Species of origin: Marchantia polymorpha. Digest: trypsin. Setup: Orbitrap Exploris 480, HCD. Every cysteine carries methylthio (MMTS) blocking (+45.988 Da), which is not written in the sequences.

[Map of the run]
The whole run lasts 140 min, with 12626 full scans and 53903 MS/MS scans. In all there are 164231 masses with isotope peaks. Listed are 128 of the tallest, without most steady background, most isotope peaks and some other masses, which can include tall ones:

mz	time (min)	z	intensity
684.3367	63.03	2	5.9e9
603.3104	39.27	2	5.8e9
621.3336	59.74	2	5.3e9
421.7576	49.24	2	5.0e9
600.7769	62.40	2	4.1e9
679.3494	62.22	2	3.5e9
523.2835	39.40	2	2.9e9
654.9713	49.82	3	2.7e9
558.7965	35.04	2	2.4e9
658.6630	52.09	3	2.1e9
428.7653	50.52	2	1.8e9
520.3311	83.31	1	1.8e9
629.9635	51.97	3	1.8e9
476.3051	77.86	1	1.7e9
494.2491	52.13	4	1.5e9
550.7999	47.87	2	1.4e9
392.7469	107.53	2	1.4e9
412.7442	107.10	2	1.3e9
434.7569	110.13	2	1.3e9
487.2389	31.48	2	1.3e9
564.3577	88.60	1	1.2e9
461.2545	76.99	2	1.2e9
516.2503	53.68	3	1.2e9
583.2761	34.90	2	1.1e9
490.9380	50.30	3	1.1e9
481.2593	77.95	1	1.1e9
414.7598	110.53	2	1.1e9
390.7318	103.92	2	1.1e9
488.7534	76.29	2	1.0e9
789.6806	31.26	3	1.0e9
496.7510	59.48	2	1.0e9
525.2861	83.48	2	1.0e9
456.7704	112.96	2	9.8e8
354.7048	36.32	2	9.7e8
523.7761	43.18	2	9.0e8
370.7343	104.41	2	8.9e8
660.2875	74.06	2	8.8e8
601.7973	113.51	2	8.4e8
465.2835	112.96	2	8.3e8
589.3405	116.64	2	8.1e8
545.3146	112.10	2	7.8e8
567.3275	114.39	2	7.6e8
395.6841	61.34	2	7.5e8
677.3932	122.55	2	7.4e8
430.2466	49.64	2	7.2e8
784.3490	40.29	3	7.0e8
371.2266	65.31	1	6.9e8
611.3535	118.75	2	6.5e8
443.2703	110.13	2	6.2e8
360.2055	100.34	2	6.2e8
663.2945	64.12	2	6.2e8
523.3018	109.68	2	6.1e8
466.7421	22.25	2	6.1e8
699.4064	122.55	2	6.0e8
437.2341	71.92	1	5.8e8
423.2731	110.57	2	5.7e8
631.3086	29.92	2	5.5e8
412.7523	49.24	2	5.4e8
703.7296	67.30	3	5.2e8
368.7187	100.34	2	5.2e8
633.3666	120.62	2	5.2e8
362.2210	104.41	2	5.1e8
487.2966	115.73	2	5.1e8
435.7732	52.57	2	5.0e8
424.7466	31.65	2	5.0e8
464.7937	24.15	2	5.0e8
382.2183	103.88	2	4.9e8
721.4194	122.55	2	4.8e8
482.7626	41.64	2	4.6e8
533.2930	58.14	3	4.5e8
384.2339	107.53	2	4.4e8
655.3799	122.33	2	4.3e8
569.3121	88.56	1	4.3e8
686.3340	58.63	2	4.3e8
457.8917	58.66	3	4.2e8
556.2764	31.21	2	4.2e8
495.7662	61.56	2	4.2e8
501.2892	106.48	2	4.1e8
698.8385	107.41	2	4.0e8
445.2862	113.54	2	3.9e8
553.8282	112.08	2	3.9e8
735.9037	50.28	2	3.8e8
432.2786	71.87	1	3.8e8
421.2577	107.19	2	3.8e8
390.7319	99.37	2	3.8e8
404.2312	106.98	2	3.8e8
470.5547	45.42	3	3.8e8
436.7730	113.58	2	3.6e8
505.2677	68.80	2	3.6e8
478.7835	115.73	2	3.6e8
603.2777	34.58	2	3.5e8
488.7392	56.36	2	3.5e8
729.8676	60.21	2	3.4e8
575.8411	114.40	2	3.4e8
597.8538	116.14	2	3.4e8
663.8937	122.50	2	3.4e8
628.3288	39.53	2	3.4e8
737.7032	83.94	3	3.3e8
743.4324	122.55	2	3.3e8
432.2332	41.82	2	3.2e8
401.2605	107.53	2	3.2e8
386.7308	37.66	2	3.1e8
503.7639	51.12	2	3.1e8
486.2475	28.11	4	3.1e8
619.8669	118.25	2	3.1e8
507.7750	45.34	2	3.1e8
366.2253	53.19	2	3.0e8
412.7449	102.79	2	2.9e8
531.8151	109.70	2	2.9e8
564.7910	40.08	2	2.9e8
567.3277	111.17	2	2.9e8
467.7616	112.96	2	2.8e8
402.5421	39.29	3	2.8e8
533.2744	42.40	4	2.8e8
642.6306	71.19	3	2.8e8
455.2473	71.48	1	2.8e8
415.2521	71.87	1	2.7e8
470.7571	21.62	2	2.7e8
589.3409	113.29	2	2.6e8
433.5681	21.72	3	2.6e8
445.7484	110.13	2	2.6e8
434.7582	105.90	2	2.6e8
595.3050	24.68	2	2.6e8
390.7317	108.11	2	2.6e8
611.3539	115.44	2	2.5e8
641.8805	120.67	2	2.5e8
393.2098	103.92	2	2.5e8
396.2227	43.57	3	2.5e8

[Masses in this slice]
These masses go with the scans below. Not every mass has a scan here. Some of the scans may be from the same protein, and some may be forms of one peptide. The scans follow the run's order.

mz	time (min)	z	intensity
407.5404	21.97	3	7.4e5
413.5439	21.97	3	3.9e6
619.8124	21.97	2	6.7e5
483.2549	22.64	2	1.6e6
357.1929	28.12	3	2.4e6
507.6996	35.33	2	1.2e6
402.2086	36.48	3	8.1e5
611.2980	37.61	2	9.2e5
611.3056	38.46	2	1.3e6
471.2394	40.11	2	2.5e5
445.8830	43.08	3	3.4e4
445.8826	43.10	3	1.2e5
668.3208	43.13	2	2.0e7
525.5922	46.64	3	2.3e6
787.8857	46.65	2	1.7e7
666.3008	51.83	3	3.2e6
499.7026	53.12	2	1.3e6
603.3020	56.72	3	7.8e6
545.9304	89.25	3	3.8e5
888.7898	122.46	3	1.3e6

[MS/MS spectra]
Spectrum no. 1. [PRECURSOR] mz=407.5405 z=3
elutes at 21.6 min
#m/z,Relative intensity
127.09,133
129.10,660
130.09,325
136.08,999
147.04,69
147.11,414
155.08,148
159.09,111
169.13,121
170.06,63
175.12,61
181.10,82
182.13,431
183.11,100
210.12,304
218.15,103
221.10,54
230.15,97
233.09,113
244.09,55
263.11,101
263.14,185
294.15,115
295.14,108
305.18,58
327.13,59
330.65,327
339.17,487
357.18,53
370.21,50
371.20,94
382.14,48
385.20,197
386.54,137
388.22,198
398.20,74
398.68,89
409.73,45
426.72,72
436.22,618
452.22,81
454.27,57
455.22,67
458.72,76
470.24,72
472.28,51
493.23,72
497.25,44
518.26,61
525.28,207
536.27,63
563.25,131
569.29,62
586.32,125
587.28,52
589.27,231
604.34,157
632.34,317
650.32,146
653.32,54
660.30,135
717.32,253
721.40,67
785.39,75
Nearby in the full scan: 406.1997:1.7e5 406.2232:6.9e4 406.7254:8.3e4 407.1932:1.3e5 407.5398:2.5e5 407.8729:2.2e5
Peptide: QVE(-18.01)PPVHM(+15.99)SAK (80%)
Labelled peaks: 147.11 [y1]; 218.15 [y2]; 305.18 [y3]; 452.22 [y4]; 589.27 [y5]; 295.14 [y5 2+]; 785.39 [y7]; 497.25 [y9 2+]; 339.17 [b3]; 436.22 [b4]; 632.34 [b6]; 385.20 [b7 2+]; 458.72 [b8 2+]; 129.10 [y1-H2O]; 130.09 [y1-NH3]; 388.22 [y4-CH4SO]; 525.28 [y5-CH4SO]; 263.14 [y5-CH4SO 2+]; 721.40 [y7-CH4SO]; 210.12 [b2-H2O]; 493.23 [b9-H2O 2+]; 604.34 [a6]

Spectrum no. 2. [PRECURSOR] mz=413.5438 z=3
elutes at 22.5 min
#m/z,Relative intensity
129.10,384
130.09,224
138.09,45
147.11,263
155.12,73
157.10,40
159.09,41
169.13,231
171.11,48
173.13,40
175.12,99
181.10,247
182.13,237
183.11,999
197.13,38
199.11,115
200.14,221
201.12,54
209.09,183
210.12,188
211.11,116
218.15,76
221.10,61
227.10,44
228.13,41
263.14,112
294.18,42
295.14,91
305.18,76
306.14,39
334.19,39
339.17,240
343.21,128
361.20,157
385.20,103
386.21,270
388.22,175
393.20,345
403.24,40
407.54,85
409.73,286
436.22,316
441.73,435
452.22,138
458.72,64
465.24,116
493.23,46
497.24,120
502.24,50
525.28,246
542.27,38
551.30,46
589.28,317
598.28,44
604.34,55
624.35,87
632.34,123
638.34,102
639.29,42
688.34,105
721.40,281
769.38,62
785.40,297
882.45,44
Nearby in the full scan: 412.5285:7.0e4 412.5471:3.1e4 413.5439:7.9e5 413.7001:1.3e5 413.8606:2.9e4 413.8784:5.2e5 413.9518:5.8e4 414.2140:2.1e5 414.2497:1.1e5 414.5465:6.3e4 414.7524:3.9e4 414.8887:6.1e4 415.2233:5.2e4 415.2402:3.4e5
Peptide: QVEPPVHM(+15.99)SAK (99%)
Labelled peaks: 147.11 [y1]; 218.15 [y2]; 305.18 [y3]; 452.22 [y4]; 589.28 [y5]; 295.14 [y5 2+]; 688.34 [y6]; 785.40 [y7]; 393.20 [y7 2+]; 882.45 [y8]; 441.73 [y8 2+]; 228.13 [b2]; 129.10 [y1-H2O]; 130.09 [y1-NH3]; 201.12 [y2-NH3]; 388.22 [y4-CH4SO]; 525.28 [y5-CH4SO]; 263.14 [y5-CH4SO 2+]; 624.35 [y6-CH4SO]; 721.40 [y7-CH4SO]; 361.20 [y7-CH4SO 2+]; 409.73 [y8-CH4SO 2+]; 497.24 [y9-H2O 2+]; 210.12 [b2-H2O]; 211.11 [b2-NH3]; 339.17 [b3-H2O]; 436.22 [b4-H2O]; 632.34 [b6-H2O]; 385.20 [b7-H2O 2+]; 458.72 [b8-H2O 2+]; 502.24 [b9-H2O 2+]; 200.14 [a2]; 407.54 [parent-H2O 3+]; 169.13 [internal PV-CO]; 197.13 [internal PV]; 199.11 [internal EP-CO]; 209.09 [internal EP-H2O]; 227.10 [internal EP]; 294.18 [internal PPV]; 334.19 [internal PVH]; 639.29 [internal PVHM(+15.99)SA]

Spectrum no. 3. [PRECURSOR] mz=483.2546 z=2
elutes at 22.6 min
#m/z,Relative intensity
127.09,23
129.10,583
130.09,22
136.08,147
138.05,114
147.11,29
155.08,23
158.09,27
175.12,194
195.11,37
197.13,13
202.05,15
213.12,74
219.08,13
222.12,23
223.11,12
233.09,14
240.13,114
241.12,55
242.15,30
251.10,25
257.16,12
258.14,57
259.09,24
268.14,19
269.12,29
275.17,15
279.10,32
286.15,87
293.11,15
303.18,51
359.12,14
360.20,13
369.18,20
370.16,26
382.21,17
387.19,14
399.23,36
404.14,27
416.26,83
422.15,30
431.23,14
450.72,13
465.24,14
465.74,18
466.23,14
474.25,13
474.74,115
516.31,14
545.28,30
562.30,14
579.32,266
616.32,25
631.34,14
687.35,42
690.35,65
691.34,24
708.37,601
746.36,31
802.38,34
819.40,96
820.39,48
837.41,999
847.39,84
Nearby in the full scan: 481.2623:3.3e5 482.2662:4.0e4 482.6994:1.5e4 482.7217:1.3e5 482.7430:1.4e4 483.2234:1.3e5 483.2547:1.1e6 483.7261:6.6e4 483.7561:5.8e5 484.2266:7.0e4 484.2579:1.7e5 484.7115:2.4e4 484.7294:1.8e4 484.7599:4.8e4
Peptide: KEEYLQR (99%)
Labelled peaks: 175.12 [y1]; 303.18 [y2]; 416.26 [y3]; 579.32 [y4]; 708.37 [y5]; 837.41 [y6]; 258.14 [b2]; 387.19 [b3]; 158.09 [y1-NH3]; 286.15 [y2-NH3]; 399.23 [y3-NH3]; 562.30 [y4-NH3]; 690.35 [y5-H2O]; 691.34 [y5-NH3]; 819.40 [y6-H2O]; 240.13 [b2-H2O]; 241.12 [b2-NH3]; 369.18 [b3-H2O]; 370.16 [b3-NH3]; 474.25 [parent-H2O 2+]; 474.74 [parent-NH3 2+]; 242.15 [internal LQ]; 259.09 [internal EE]; 293.11 [internal EY]; 404.14 [internal EEY-H2O]; 422.15 [internal EEY]; 136.08 [immonium Y]

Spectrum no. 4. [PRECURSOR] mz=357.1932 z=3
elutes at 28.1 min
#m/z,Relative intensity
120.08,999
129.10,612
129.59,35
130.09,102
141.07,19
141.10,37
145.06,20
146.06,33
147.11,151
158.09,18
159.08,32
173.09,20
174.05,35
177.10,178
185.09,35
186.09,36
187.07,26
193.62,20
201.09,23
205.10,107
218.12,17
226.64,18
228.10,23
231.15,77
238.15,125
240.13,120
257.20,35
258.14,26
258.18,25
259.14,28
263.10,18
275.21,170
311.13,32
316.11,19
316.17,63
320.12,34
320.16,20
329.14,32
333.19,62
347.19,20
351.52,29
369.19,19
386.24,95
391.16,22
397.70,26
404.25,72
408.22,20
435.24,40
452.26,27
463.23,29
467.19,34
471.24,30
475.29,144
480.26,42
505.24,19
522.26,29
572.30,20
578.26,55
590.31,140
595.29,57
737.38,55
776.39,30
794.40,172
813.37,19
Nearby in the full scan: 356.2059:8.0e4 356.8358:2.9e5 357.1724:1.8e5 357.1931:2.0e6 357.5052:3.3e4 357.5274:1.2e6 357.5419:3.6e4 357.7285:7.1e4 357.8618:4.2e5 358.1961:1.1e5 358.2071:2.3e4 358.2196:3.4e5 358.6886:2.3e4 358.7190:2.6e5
Peptide: KFGFDAEKK (99%)
Labelled peaks: 147.11 [y1]; 275.21 [y2]; 404.25 [y3]; 475.29 [y4]; 238.15 [y4 2+]; 590.31 [y5]; 737.38 [y6]; 369.19 [y6 2+]; 794.40 [y7]; 397.70 [y7 2+]; 471.24 [y8 2+]; 333.19 [b3]; 480.26 [b4]; 595.29 [b5]; 129.10 [y1-H2O]; 130.09 [y1-NH3]; 257.20 [y2-H2O]; 258.18 [y2-NH3]; 129.59 [y2-NH3 2+]; 386.24 [y3-H2O]; 193.62 [y3-H2O 2+]; 572.30 [y5-H2O]; 776.39 [y7-H2O]; 259.14 [b2-NH3]; 316.17 [b3-NH3]; 158.09 [b3-H2O 2+]; 463.23 [b4-NH3]; 578.26 [b5-NH3]; 452.26 [a4]; 351.52 [parent-NH3 3+]; 159.08 [internal DA-CO]; 173.09 [internal AE-CO]; 177.10 [internal FG-CO]; 187.07 [internal DA]; 201.09 [internal AE]; 205.10 [internal FG]; 240.13 [internal EK-H2O]; 258.14 [internal EK]; 263.10 [internal FD]; 316.11 [internal DAE]; 320.12 [internal GFD]; 391.16 [internal GFDA]; 467.19 [internal FGFD]; 120.08 [immonium F]

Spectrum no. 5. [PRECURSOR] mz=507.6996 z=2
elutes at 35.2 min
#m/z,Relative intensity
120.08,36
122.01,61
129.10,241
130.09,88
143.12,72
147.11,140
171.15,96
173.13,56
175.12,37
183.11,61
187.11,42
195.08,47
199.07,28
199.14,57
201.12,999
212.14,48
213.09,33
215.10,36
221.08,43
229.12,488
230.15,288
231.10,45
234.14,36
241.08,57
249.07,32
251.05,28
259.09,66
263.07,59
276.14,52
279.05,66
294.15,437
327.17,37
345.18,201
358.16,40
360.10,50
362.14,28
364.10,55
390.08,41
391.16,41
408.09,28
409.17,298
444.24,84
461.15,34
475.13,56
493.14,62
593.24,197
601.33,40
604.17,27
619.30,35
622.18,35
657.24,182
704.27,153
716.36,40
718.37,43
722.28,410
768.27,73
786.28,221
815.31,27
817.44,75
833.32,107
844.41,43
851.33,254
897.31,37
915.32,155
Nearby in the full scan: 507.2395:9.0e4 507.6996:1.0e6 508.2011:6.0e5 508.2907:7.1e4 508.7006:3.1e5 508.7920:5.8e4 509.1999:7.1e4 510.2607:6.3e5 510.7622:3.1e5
Peptide: VEECVDM(+15.99)K (99%)
Labelled peaks: 147.11 [y1]; 294.15 [y2]; 409.17 [y3]; 657.24 [y5]; 786.28 [y6]; 915.32 [y7]; 229.12 [b2]; 358.16 [b3]; 129.10 [y1-H2O]; 130.09 [y1-NH3]; 230.15 [y2-CH4SO]; 276.14 [y2-H2O]; 345.18 [y3-CH4SO]; 391.16 [y3-H2O]; 444.24 [y4-CH4SO]; 593.24 [y5-CH4SO]; 722.28 [y6-CH4SO]; 768.27 [y6-H2O]; 851.33 [y7-CH4SO]; 897.31 [y7-H2O]; 201.12 [a2]; 187.11 [internal VD-CO]; 215.10 [internal VD]; 221.08 [internal CV-CO]; 231.10 [internal EE-CO]; 241.08 [internal EE-H2O]; 249.07 [internal CV]; 251.05 [internal EC-CO]; 259.09 [internal EE]; 263.07 [internal DM(+15.99)]; 279.05 [internal EC]; 362.14 [internal VDM(+15.99)]; 364.10 [internal CVD]; 390.08 [internal EEC-H2O]; 408.09 [internal EEC]; 493.14 [internal ECVD]

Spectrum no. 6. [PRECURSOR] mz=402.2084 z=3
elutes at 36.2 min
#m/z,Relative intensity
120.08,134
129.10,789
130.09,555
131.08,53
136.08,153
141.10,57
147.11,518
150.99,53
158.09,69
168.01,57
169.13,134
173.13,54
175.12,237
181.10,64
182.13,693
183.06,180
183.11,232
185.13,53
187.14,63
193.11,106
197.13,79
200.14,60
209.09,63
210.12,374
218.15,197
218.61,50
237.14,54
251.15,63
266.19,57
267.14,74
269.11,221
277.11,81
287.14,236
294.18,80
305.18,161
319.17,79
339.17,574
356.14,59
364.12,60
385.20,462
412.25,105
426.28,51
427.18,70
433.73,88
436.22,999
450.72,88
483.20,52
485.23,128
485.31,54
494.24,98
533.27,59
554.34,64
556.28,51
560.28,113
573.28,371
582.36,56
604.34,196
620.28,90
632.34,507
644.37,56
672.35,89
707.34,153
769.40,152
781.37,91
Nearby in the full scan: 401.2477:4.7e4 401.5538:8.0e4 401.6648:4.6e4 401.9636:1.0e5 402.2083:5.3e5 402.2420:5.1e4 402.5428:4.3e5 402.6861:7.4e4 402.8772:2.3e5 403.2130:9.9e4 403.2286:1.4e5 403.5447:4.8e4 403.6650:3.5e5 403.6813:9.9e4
Compared with scan 2, this peptide measures about 34.01 Da lighter. Recurring here: scan 2's y1, y2 and y3.
Peptide: QVE(-18.01)PPVHMSAK (85%)
Labelled peaks: 147.11 [y1]; 218.15 [y2]; 305.18 [y3]; 218.61 [y4 2+]; 573.28 [y5]; 287.14 [y5 2+]; 672.35 [y6]; 433.73 [y8 2+]; 339.17 [b3]; 436.22 [b4]; 533.27 [b5]; 632.34 [b6]; 769.40 [b7]; 385.20 [b7 2+]; 450.72 [b8 2+]; 494.24 [b9 2+]; 129.10 [y1-H2O]; 130.09 [y1-NH3]; 210.12 [b2-H2O]; 485.23 [b9-H2O 2+]; 200.14 [a2]; 604.34 [a6]; 169.13 [internal PV-CO]; 181.10 [internal E(-18.01)P-CO]; 197.13 [internal PV]; 209.09 [internal E(-18.01)P]; 237.14 [internal VH]; 269.11 [internal HM]; 294.18 [internal PPV]; 356.14 [internal HMS]; 427.18 [internal HMSA]

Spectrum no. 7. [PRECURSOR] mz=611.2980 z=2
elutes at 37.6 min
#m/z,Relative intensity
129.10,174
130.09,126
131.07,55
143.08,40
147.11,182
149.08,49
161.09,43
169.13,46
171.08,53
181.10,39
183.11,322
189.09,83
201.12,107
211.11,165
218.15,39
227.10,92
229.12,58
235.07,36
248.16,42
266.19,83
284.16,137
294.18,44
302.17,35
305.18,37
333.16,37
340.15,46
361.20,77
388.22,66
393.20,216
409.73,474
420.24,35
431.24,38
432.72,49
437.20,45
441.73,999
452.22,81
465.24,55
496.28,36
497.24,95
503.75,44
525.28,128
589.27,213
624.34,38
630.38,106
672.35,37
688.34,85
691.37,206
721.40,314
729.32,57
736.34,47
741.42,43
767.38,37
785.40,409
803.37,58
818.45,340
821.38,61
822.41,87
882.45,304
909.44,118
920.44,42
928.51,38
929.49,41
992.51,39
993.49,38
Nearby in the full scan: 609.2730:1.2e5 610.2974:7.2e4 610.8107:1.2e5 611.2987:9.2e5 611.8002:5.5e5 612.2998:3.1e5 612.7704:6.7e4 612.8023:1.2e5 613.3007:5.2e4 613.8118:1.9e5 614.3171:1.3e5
Compared with scan 2, the neutral mass is about 17.03 Da lighter. The peaks in common include scan 2's y3, y4, y5, y6, y7, y7 2+, y8 and y8 2+. Shifted by that mass: that scan's b2 to 211.11.
Peptide: Q(-17.03)VEPPVHM(+15.99)SAK (75%)
Labelled peaks: 147.11 [y1]; 218.15 [y2]; 305.18 [y3]; 452.22 [y4]; 589.27 [y5]; 688.34 [y6]; 785.40 [y7]; 393.20 [y7 2+]; 882.45 [y8]; 441.73 [y8 2+]; 211.11 [b2]; 340.15 [b3]; 437.20 [b4]; 129.10 [y1-H2O]; 130.09 [y1-NH3]; 201.12 [y2-NH3]; 388.22 [y4-CH4SO]; 525.28 [y5-CH4SO]; 624.34 [y6-CH4SO]; 721.40 [y7-CH4SO]; 767.38 [y7-H2O]; 361.20 [y7-CH4SO 2+]; 818.45 [y8-CH4SO]; 409.73 [y8-CH4SO 2+]; 432.72 [y8-H2O 2+]; 497.24 [y9-H2O 2+]; 183.11 [a2]; 227.10 [internal EP]; 229.12 [internal VE]; 235.07 [internal M(+15.99)S]; 294.18 [internal PPV]; 431.24 [internal PPVH]

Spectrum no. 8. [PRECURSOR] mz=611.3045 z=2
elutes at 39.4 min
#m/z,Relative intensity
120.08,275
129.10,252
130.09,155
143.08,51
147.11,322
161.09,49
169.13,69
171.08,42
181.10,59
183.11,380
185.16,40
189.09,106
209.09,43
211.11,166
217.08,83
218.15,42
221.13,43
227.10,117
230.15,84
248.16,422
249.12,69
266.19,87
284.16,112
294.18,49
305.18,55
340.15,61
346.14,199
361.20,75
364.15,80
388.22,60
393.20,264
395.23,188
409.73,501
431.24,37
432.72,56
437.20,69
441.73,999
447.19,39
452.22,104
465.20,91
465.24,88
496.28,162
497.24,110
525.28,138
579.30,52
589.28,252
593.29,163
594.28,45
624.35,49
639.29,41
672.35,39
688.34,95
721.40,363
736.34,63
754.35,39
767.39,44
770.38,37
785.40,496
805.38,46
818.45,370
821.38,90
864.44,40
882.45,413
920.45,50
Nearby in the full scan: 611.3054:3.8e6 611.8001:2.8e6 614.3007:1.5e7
Against scan 2, this peptide measures about 17.02 Da lighter. Recurring here: that scan's y3, y4, y5, y6, y7, y7 2+, y8 and y8 2+.
Peptide: (-17.03)-QVEPPVHM(+15.99)SAK (90%)
Labelled peaks: 147.11 [y1]; 218.15 [y2]; 305.18 [y3]; 452.22 [y4]; 589.28 [y5]; 688.34 [y6]; 785.40 [y7]; 393.20 [y7 2+]; 882.45 [y8]; 441.73 [y8 2+]; 211.11 [b2]; 340.15 [b3]; 437.20 [b4]; 770.38 [b7]; 129.10 [y1-H2O]; 130.09 [y1-NH3]; 388.22 [y4-CH4SO]; 525.28 [y5-CH4SO]; 624.35 [y6-CH4SO]; 721.40 [y7-CH4SO]; 767.39 [y7-H2O]; 361.20 [y7-CH4SO 2+]; 818.45 [y8-CH4SO]; 864.44 [y8-H2O]; 409.73 [y8-CH4SO 2+]; 432.72 [y8-H2O 2+]; 497.24 [y9-H2O 2+]; 183.11 [a2]; 579.30 [parent-CH4SO 2+]; 209.09 [internal EP-H2O]; 227.10 [internal EP]; 294.18 [internal PPV]; 431.24 [internal PPVH]; 639.29 [internal PVHM(+15.99)SA]

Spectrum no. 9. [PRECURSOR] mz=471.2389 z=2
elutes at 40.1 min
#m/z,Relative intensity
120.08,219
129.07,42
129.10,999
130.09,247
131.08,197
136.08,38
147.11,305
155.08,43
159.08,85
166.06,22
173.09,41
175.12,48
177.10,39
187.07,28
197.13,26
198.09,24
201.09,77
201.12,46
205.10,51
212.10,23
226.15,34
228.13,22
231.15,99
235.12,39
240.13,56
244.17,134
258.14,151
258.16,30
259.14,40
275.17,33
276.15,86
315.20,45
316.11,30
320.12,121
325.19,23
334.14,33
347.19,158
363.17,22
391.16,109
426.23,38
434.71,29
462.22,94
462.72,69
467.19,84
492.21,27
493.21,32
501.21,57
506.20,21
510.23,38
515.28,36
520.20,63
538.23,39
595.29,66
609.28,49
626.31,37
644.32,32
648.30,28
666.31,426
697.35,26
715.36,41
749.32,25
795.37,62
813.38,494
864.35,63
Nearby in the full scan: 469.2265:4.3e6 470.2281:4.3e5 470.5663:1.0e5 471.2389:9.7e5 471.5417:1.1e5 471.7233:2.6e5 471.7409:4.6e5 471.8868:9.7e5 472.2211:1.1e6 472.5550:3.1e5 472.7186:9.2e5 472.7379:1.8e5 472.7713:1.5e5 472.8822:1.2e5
Compared with scan 4, this peptide measures about 128.09 Da lighter. Shared peaks include scan 4's b5 and y1. Shifted by that mass: that scan's y3 to 276.15 (y2 here), y4 to 347.19 (y3 here), y5 to 462.22 (y4 here), y6 to 609.28 (y5 here), y7 to 666.31 (y6 here).
Peptide: KFGFDAEK (99%)
Labelled peaks: 147.11 [y1]; 276.15 [y2]; 347.19 [y3]; 462.22 [y4]; 609.28 [y5]; 666.31 [y6]; 813.38 [y7]; 595.29 [b5]; 795.37 [b7]; 129.10 [y1-H2O]; 130.09 [y1-NH3]; 258.14 [y2-H2O]; 648.30 [y6-H2O]; 258.16 [b2-H2O]; 259.14 [b2-NH3]; 462.72 [parent-NH3 2+]; 159.08 [internal DA-CO]; 173.09 [internal AE-CO]; 177.10 [internal FG-CO]; 187.07 [internal DA]; 201.09 [internal AE]; 205.10 [internal FG]; 316.11 [internal DAE]; 320.12 [internal GFD]; 334.14 [internal FDA]; 391.16 [internal GFDA]; 467.19 [internal FGFD]; 120.08 [immonium F]

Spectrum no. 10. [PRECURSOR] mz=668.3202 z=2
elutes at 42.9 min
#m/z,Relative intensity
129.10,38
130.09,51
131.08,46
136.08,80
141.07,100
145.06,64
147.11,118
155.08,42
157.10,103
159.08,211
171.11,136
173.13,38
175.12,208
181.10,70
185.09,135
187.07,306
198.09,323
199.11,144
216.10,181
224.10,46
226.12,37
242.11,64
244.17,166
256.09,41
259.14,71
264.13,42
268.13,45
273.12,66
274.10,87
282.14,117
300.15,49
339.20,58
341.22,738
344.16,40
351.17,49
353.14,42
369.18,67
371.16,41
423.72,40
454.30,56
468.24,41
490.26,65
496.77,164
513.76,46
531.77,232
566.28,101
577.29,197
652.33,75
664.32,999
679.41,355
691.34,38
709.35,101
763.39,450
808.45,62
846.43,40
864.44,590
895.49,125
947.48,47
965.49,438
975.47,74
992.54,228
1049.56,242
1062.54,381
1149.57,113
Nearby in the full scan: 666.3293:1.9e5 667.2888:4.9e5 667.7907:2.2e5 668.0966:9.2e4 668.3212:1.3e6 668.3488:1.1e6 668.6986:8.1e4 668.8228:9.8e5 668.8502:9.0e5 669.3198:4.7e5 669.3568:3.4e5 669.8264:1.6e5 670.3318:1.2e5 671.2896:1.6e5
Peptide: GESPTTVSSSIDR (99%)
Labelled peaks: 175.12 [y1]; 490.26 [y4]; 577.29 [y5]; 664.32 [y6]; 763.39 [y7]; 864.44 [y8]; 965.49 [y9]; 1062.54 [y10]; 531.77 [y10 2+]; 1149.57 [y11]; 187.07 [b2]; 274.10 [b3]; 371.16 [b4]; 273.12 [y2-NH3]; 846.43 [y8-H2O]; 423.72 [y8-H2O 2+]; 947.48 [y9-H2O]; 566.28 [y11-H2O 2+]; 256.09 [b3-H2O]; 353.14 [b4-H2O]; 159.08 [a2]; 157.10 [internal SP-CO]; 171.11 [internal PT-CO]; 181.10 [internal PT-H2O]; 185.09 [internal SP]; 199.11 [internal PT]; 282.14 [internal PTT-H2O]; 300.15 [internal PTT]

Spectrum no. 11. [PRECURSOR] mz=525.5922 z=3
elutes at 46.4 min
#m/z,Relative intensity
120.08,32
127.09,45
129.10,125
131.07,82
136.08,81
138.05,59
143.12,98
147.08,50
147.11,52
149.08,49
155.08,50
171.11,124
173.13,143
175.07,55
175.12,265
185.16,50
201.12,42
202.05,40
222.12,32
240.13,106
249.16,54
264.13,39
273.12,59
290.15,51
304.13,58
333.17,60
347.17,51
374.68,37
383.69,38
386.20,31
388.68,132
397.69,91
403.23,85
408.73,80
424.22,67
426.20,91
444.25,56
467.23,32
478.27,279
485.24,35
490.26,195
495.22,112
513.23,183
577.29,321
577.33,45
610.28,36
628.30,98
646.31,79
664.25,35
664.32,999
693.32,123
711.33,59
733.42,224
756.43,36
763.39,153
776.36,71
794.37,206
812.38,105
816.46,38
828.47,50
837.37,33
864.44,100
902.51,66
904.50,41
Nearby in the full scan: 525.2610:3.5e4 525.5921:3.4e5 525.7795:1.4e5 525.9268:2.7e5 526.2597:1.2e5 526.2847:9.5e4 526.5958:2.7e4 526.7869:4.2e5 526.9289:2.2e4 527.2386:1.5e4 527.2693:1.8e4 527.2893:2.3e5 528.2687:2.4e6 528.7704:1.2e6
Relative to scan 10, the neutral mass is about 239.13 Da heavier. The peaks in common include scan 10's y1, y4, y5, y6, y7 and y8. Moved by the same mass: scan 10's b2 to 426.20 (b4 here), b3 to 513.23 (b5 here), b4 to 610.28 (b6 here).
Peptide: (-17.03)-QKGESPTTVSSSIDR (99%)
Labelled peaks: 175.12 [y1]; 290.15 [y2]; 403.23 [y3]; 490.26 [y4]; 577.29 [y5]; 664.32 [y6]; 763.39 [y7]; 864.44 [y8]; 240.13 [b2]; 149.08 [b3 2+]; 426.20 [b4]; 513.23 [b5]; 610.28 [b6]; 711.33 [b7]; 812.38 [b8]; 273.12 [y2-NH3]; 386.20 [y3-NH3]; 646.31 [y6-H2O]; 222.12 [b2-H2O]; 495.22 [b5-H2O]; 693.32 [b7-H2O]; 347.17 [b7-H2O 2+]; 794.37 [b8-H2O]; 397.69 [b8-H2O 2+]; 485.24 [a5]; 147.08 [internal SS-CO]; 173.13 [internal TV-CO]; 175.07 [internal SS]; 201.12 [internal TV]

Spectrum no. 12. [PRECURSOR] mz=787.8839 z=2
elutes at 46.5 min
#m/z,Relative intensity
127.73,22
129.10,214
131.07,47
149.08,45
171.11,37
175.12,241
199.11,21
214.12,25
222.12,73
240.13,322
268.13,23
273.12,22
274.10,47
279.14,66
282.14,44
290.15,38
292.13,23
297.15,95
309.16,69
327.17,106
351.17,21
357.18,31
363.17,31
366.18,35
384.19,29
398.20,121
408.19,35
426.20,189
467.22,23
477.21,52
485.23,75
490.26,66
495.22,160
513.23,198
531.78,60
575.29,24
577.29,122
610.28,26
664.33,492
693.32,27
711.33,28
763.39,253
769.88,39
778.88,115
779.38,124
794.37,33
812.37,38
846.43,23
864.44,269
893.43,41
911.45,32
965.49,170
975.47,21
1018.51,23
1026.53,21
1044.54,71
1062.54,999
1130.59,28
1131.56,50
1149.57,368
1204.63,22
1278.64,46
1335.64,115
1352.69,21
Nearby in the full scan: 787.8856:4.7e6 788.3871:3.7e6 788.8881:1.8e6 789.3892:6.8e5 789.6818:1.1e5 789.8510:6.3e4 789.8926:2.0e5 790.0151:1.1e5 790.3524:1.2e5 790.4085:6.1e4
Same neutral mass as scan 11, in a different charge state and at about the same time. Recurring here: that scan's b8, y1, y2, y4, y5, y6, y7 and y8.
Peptide: (-17.03)-QKGESPTTVSSSIDR (99%)
Labelled peaks: 175.12 [y1]; 290.15 [y2]; 490.26 [y4]; 577.29 [y5]; 664.33 [y6]; 763.39 [y7]; 864.44 [y8]; 965.49 [y9]; 1062.54 [y10]; 531.78 [y10 2+]; 1149.57 [y11]; 575.29 [y11 2+]; 1335.64 [y13]; 240.13 [b2]; 297.15 [b3]; 426.20 [b4]; 513.23 [b5]; 610.28 [b6]; 711.33 [b7]; 812.37 [b8]; 911.45 [b9]; 273.12 [y2-NH3]; 846.43 [y8-H2O]; 1044.54 [y10-H2O]; 1131.56 [y11-H2O]; 222.12 [b2-H2O]; 279.14 [b3-H2O]; 408.19 [b4-H2O]; 495.22 [b5-H2O]; 693.32 [b7-H2O]; 794.37 [b8-H2O]; 893.43 [b9-H2O]; 398.20 [a4]; 485.23 [a5]; 778.88 [parent-H2O 2+]; 171.11 [internal PT-CO]; 199.11 [internal PT]; 274.10 [internal GES]; 779.38 [parent-H2O 2+ iso1]

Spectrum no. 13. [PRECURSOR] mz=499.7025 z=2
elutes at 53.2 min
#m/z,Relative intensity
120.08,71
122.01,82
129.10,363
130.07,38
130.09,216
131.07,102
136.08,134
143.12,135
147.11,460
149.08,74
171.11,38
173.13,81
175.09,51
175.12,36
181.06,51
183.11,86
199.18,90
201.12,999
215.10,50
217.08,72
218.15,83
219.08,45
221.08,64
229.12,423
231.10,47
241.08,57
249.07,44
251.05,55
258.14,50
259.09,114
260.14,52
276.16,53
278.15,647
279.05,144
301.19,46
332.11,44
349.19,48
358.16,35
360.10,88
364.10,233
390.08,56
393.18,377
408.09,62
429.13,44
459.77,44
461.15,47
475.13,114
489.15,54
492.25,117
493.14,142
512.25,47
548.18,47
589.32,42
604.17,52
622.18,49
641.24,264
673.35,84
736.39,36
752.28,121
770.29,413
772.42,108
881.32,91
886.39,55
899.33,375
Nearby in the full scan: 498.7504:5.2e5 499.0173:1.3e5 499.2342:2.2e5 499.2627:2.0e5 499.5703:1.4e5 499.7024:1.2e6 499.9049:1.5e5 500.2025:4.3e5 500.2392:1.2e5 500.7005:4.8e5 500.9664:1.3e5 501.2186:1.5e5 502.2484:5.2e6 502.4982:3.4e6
Compared with scan 5, the neutral mass is about 15.99 Da lighter. The peaks in common include that scan's b2, b3 and y1. Moved by the same mass: scan 5's y2 to 278.15, y3 to 393.18, y5 to 641.24, y6 to 770.29, y7 to 899.33.
Peptide: VEECVDMK (99%)
Labelled peaks: 147.11 [y1]; 278.15 [y2]; 393.18 [y3]; 492.25 [y4]; 641.24 [y5]; 770.29 [y6]; 899.33 [y7]; 229.12 [b2]; 358.16 [b3]; 129.10 [y1-H2O]; 130.09 [y1-NH3]; 260.14 [y2-H2O]; 752.28 [y6-H2O]; 881.32 [y7-H2O]; 489.15 [b4-H2O]; 201.12 [a2]; 215.10 [internal VD]; 221.08 [internal CV-CO]; 231.10 [internal EE-CO]; 241.08 [internal EE-H2O]; 249.07 [internal CV]; 251.05 [internal EC-CO]; 259.09 [internal EE]; 279.05 [internal EC]; 364.10 [internal CVD]; 390.08 [internal EEC-H2O]; 408.09 [internal EEC]; 493.14 [internal ECVD]

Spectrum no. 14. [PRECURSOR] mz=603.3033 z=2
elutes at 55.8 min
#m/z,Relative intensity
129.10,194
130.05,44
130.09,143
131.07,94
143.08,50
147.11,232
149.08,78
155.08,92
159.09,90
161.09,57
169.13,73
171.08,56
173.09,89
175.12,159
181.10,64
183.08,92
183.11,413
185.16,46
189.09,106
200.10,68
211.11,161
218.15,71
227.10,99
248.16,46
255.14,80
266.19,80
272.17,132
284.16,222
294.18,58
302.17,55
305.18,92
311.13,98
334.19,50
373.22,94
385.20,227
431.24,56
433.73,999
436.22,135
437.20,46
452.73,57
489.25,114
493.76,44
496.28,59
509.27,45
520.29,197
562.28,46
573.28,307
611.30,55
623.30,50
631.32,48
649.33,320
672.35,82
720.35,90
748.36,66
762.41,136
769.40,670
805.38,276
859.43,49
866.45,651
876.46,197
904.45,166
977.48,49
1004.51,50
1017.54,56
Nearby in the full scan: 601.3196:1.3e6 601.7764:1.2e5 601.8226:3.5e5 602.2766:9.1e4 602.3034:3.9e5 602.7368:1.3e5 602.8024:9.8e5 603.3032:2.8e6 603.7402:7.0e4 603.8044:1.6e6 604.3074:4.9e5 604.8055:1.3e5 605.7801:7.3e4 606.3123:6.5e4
Against scan 8, the neutral mass is about 16.00 Da lighter. Recurring here: that scan's b2, b4, y1, y2 and y3. Moved by the same mass, divided by the ion's charge: scan 8's y4 to 436.22, y5 to 573.28, y6 to 672.35, y7 to 769.40, y7 2+ to 385.20.
Peptide: (-17.03)-QVEPPVHMSAK (99%)
Labelled peaks: 147.11 [y1]; 218.15 [y2]; 305.18 [y3]; 436.22 [y4]; 573.28 [y5]; 672.35 [y6]; 769.40 [y7]; 385.20 [y7 2+]; 866.45 [y8]; 433.73 [y8 2+]; 211.11 [b2]; 437.20 [b4]; 129.10 [y1-H2O]; 130.09 [y1-NH3]; 977.48 [y9-H2O]; 489.25 [y9-H2O 2+]; 183.11 [a2]; 227.10 [internal EP]; 294.18 [internal PPV]; 334.19 [internal PVH]; 431.24 [internal PPVH]; 562.28 [internal PPVHM]; 623.30 [internal PVHMSA]
Probable second peptide in the scan: STLVGHDTFTK, charge 2, m/z 603.31; its peaks: 189.09 [b2]; 248.16 [y2]; 302.17 [b3]; 496.28 [y4]; 611.30 [y5]; 748.36 [y6]; 805.38 [y7]; 904.45 [y8]; 1017.54 [y9]

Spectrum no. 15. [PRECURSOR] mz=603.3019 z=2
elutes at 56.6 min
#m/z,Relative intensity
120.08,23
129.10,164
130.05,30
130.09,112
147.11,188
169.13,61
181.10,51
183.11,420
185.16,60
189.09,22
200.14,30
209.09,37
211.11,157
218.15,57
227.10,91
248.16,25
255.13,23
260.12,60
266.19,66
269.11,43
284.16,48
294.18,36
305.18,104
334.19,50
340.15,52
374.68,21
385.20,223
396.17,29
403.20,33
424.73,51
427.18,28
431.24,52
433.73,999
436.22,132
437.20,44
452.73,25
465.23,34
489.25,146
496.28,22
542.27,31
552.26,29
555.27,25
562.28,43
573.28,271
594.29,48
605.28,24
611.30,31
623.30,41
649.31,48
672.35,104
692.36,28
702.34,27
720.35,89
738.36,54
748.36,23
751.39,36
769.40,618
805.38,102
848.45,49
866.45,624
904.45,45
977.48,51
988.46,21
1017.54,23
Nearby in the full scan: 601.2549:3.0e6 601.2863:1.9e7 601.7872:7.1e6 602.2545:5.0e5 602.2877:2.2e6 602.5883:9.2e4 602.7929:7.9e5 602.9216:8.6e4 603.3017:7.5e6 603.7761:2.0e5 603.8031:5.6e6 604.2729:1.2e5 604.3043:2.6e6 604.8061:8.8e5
The same precursor as scan 14. The peaks in common include scan 14's y3, y4, y5, y6, y7, y7 2+, y8 and y8 2+.
Peptide: (-17.03)-QVEPPVHMSAK (99%)
Labelled peaks: 147.11 [y1]; 218.15 [y2]; 305.18 [y3]; 436.22 [y4]; 573.28 [y5]; 672.35 [y6]; 769.40 [y7]; 385.20 [y7 2+]; 866.45 [y8]; 433.73 [y8 2+]; 211.11 [b2]; 340.15 [b3]; 437.20 [b4]; 988.46 [b9]; 129.10 [y1-H2O]; 130.09 [y1-NH3]; 200.14 [y2-H2O]; 555.27 [y5-H2O]; 751.39 [y7-H2O]; 848.45 [y8-H2O]; 424.73 [y8-H2O 2+]; 977.48 [y9-H2O]; 489.25 [y9-H2O 2+]; 183.11 [a2]; 594.29 [parent-H2O 2+]; 209.09 [internal EP-H2O]; 227.10 [internal EP]; 269.11 [internal HM]; 294.18 [internal PPV]; 334.19 [internal PVH]; 427.18 [internal HMSA]; 431.24 [internal PPVH]; 465.23 [internal PVHM]; 552.26 [internal PVHMS]; 562.28 [internal PPVHM]; 623.30 [internal PVHMSA]; 649.31 [internal PPVHMS]
Probable second peptide in the scan: STLVGHDTFTK, charge 2, m/z 603.31; its peaks: 189.09 [b2]; 248.16 [y2]; 496.28 [y4]; 611.30 [y5]; 748.36 [y6]; 805.38 [y7]; 904.45 [y8]; 1017.54 [y9]

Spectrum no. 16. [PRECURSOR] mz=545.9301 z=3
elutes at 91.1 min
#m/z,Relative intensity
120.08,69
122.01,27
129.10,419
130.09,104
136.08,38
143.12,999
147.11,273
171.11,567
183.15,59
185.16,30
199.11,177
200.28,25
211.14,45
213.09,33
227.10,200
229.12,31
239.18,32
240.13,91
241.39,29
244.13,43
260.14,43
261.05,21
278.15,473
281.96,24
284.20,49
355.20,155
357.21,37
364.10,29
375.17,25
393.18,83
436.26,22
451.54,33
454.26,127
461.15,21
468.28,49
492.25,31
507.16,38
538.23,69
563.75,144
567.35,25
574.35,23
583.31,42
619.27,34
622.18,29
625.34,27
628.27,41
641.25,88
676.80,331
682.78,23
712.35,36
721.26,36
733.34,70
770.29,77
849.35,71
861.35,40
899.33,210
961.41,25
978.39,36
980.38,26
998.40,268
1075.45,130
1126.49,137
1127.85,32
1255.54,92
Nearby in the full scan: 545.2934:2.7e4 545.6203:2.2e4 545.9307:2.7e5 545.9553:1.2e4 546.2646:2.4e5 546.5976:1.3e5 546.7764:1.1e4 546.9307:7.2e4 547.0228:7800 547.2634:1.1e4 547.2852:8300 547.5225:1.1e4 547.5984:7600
Relative to scan 13, this peptide measures about 637.38 Da heavier. Recurring here: scan 13's y1, y2, y3, y4, y5, y6 and y7.
Peptide: AVLPEKVEECVDMK (99%)
Labelled peaks: 147.11 [y1]; 278.15 [y2]; 393.18 [y3]; 492.25 [y4]; 641.25 [y5]; 770.29 [y6]; 899.33 [y7]; 998.40 [y8]; 1126.49 [y9]; 563.75 [y9 2+]; 1255.54 [y10]; 628.27 [y10 2+]; 676.80 [y11 2+]; 451.54 [y11 3+]; 733.34 [y12 2+]; 171.11 [b2]; 284.20 [b3]; 129.10 [y1-H2O]; 130.09 [y1-NH3]; 260.14 [y2-H2O]; 375.17 [y3-H2O]; 980.38 [y8-H2O]; 619.27 [y10-H2O 2+]; 143.12 [a2]; 183.15 [internal LP-CO]; 199.11 [internal PE-CO]; 211.14 [internal LP]; 227.10 [internal PE]; 229.12 [internal VE]; 355.20 [internal PEK]; 357.21 [internal EKV]; 364.10 [internal CVD]; 454.26 [internal PEKV]; 468.28 [internal LPEK]; 507.16 [internal VEEC]; 583.31 [internal PEKVE]; 712.35 [internal PEKVEE]

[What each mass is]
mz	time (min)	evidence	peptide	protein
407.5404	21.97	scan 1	QVE(-18.01)PPVHM(+15.99)SAK (uncertain)	Uncharacterized protein (A0A176WCI0), if the peptide is right
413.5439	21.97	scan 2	QVEPPVHM(+15.99)SAK	Uncharacterized protein (A0A176WCI0)
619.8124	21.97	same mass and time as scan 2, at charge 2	QVEPPVHM(+15.99)SAK	Uncharacterized protein (A0A176WCI0)
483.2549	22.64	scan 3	KEEYLQR	Uncharacterized protein (A0A176WCI0)
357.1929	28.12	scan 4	KFGFDAEKK	Uncharacterized protein (A0A176WCI0)
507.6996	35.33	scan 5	VEECVDM(+15.99)K	Uncharacterized protein (A0A176WCI0)
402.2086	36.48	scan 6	QVE(-18.01)PPVHMSAK	Uncharacterized protein (A0A176WCI0)
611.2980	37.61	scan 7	Q(-17.03)VEPPVHM(+15.99)SAK (uncertain)	Uncharacterized protein (A0A176WCI0), if the peptide is right
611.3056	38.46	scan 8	(-17.03)-QVEPPVHM(+15.99)SAK	Uncharacterized protein (A0A176WCI0)
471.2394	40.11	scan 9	KFGFDAEK	Uncharacterized protein (A0A176WCI0)
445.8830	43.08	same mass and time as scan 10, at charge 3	GESPTTVSSSIDR	Uncharacterized protein (A0A176WCI0)
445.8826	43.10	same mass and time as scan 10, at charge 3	GESPTTVSSSIDR	Uncharacterized protein (A0A176WCI0)
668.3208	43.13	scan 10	GESPTTVSSSIDR	Uncharacterized protein (A0A176WCI0)
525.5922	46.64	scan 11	(-17.03)-QKGESPTTVSSSIDR	Uncharacterized protein (A0A176WCI0)
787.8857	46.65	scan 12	(-17.03)-QKGESPTTVSSSIDR	Uncharacterized protein (A0A176WCI0)
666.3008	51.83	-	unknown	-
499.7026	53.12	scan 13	VEECVDMK	Uncharacterized protein (A0A176WCI0)
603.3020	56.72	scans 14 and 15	(-17.03)-QVEPPVHMSAK	Uncharacterized protein (A0A176WCI0)
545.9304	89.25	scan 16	AVLPEKVEECVDMK	Uncharacterized protein (A0A176WCI0)
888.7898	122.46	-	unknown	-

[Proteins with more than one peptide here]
- Scans 2, 3, 4, 5, 6, 8, 9, 10, 11, 12, 13, 14, 15 and 16: 8 peptides of Uncharacterized protein (AXG93_773s1860, A0A176WCI0). These scans cover residues 111-124, 127-135, 261-267, 290-304 and 321-331 of its 400 residues. Scans 1 and 7 may belong here too.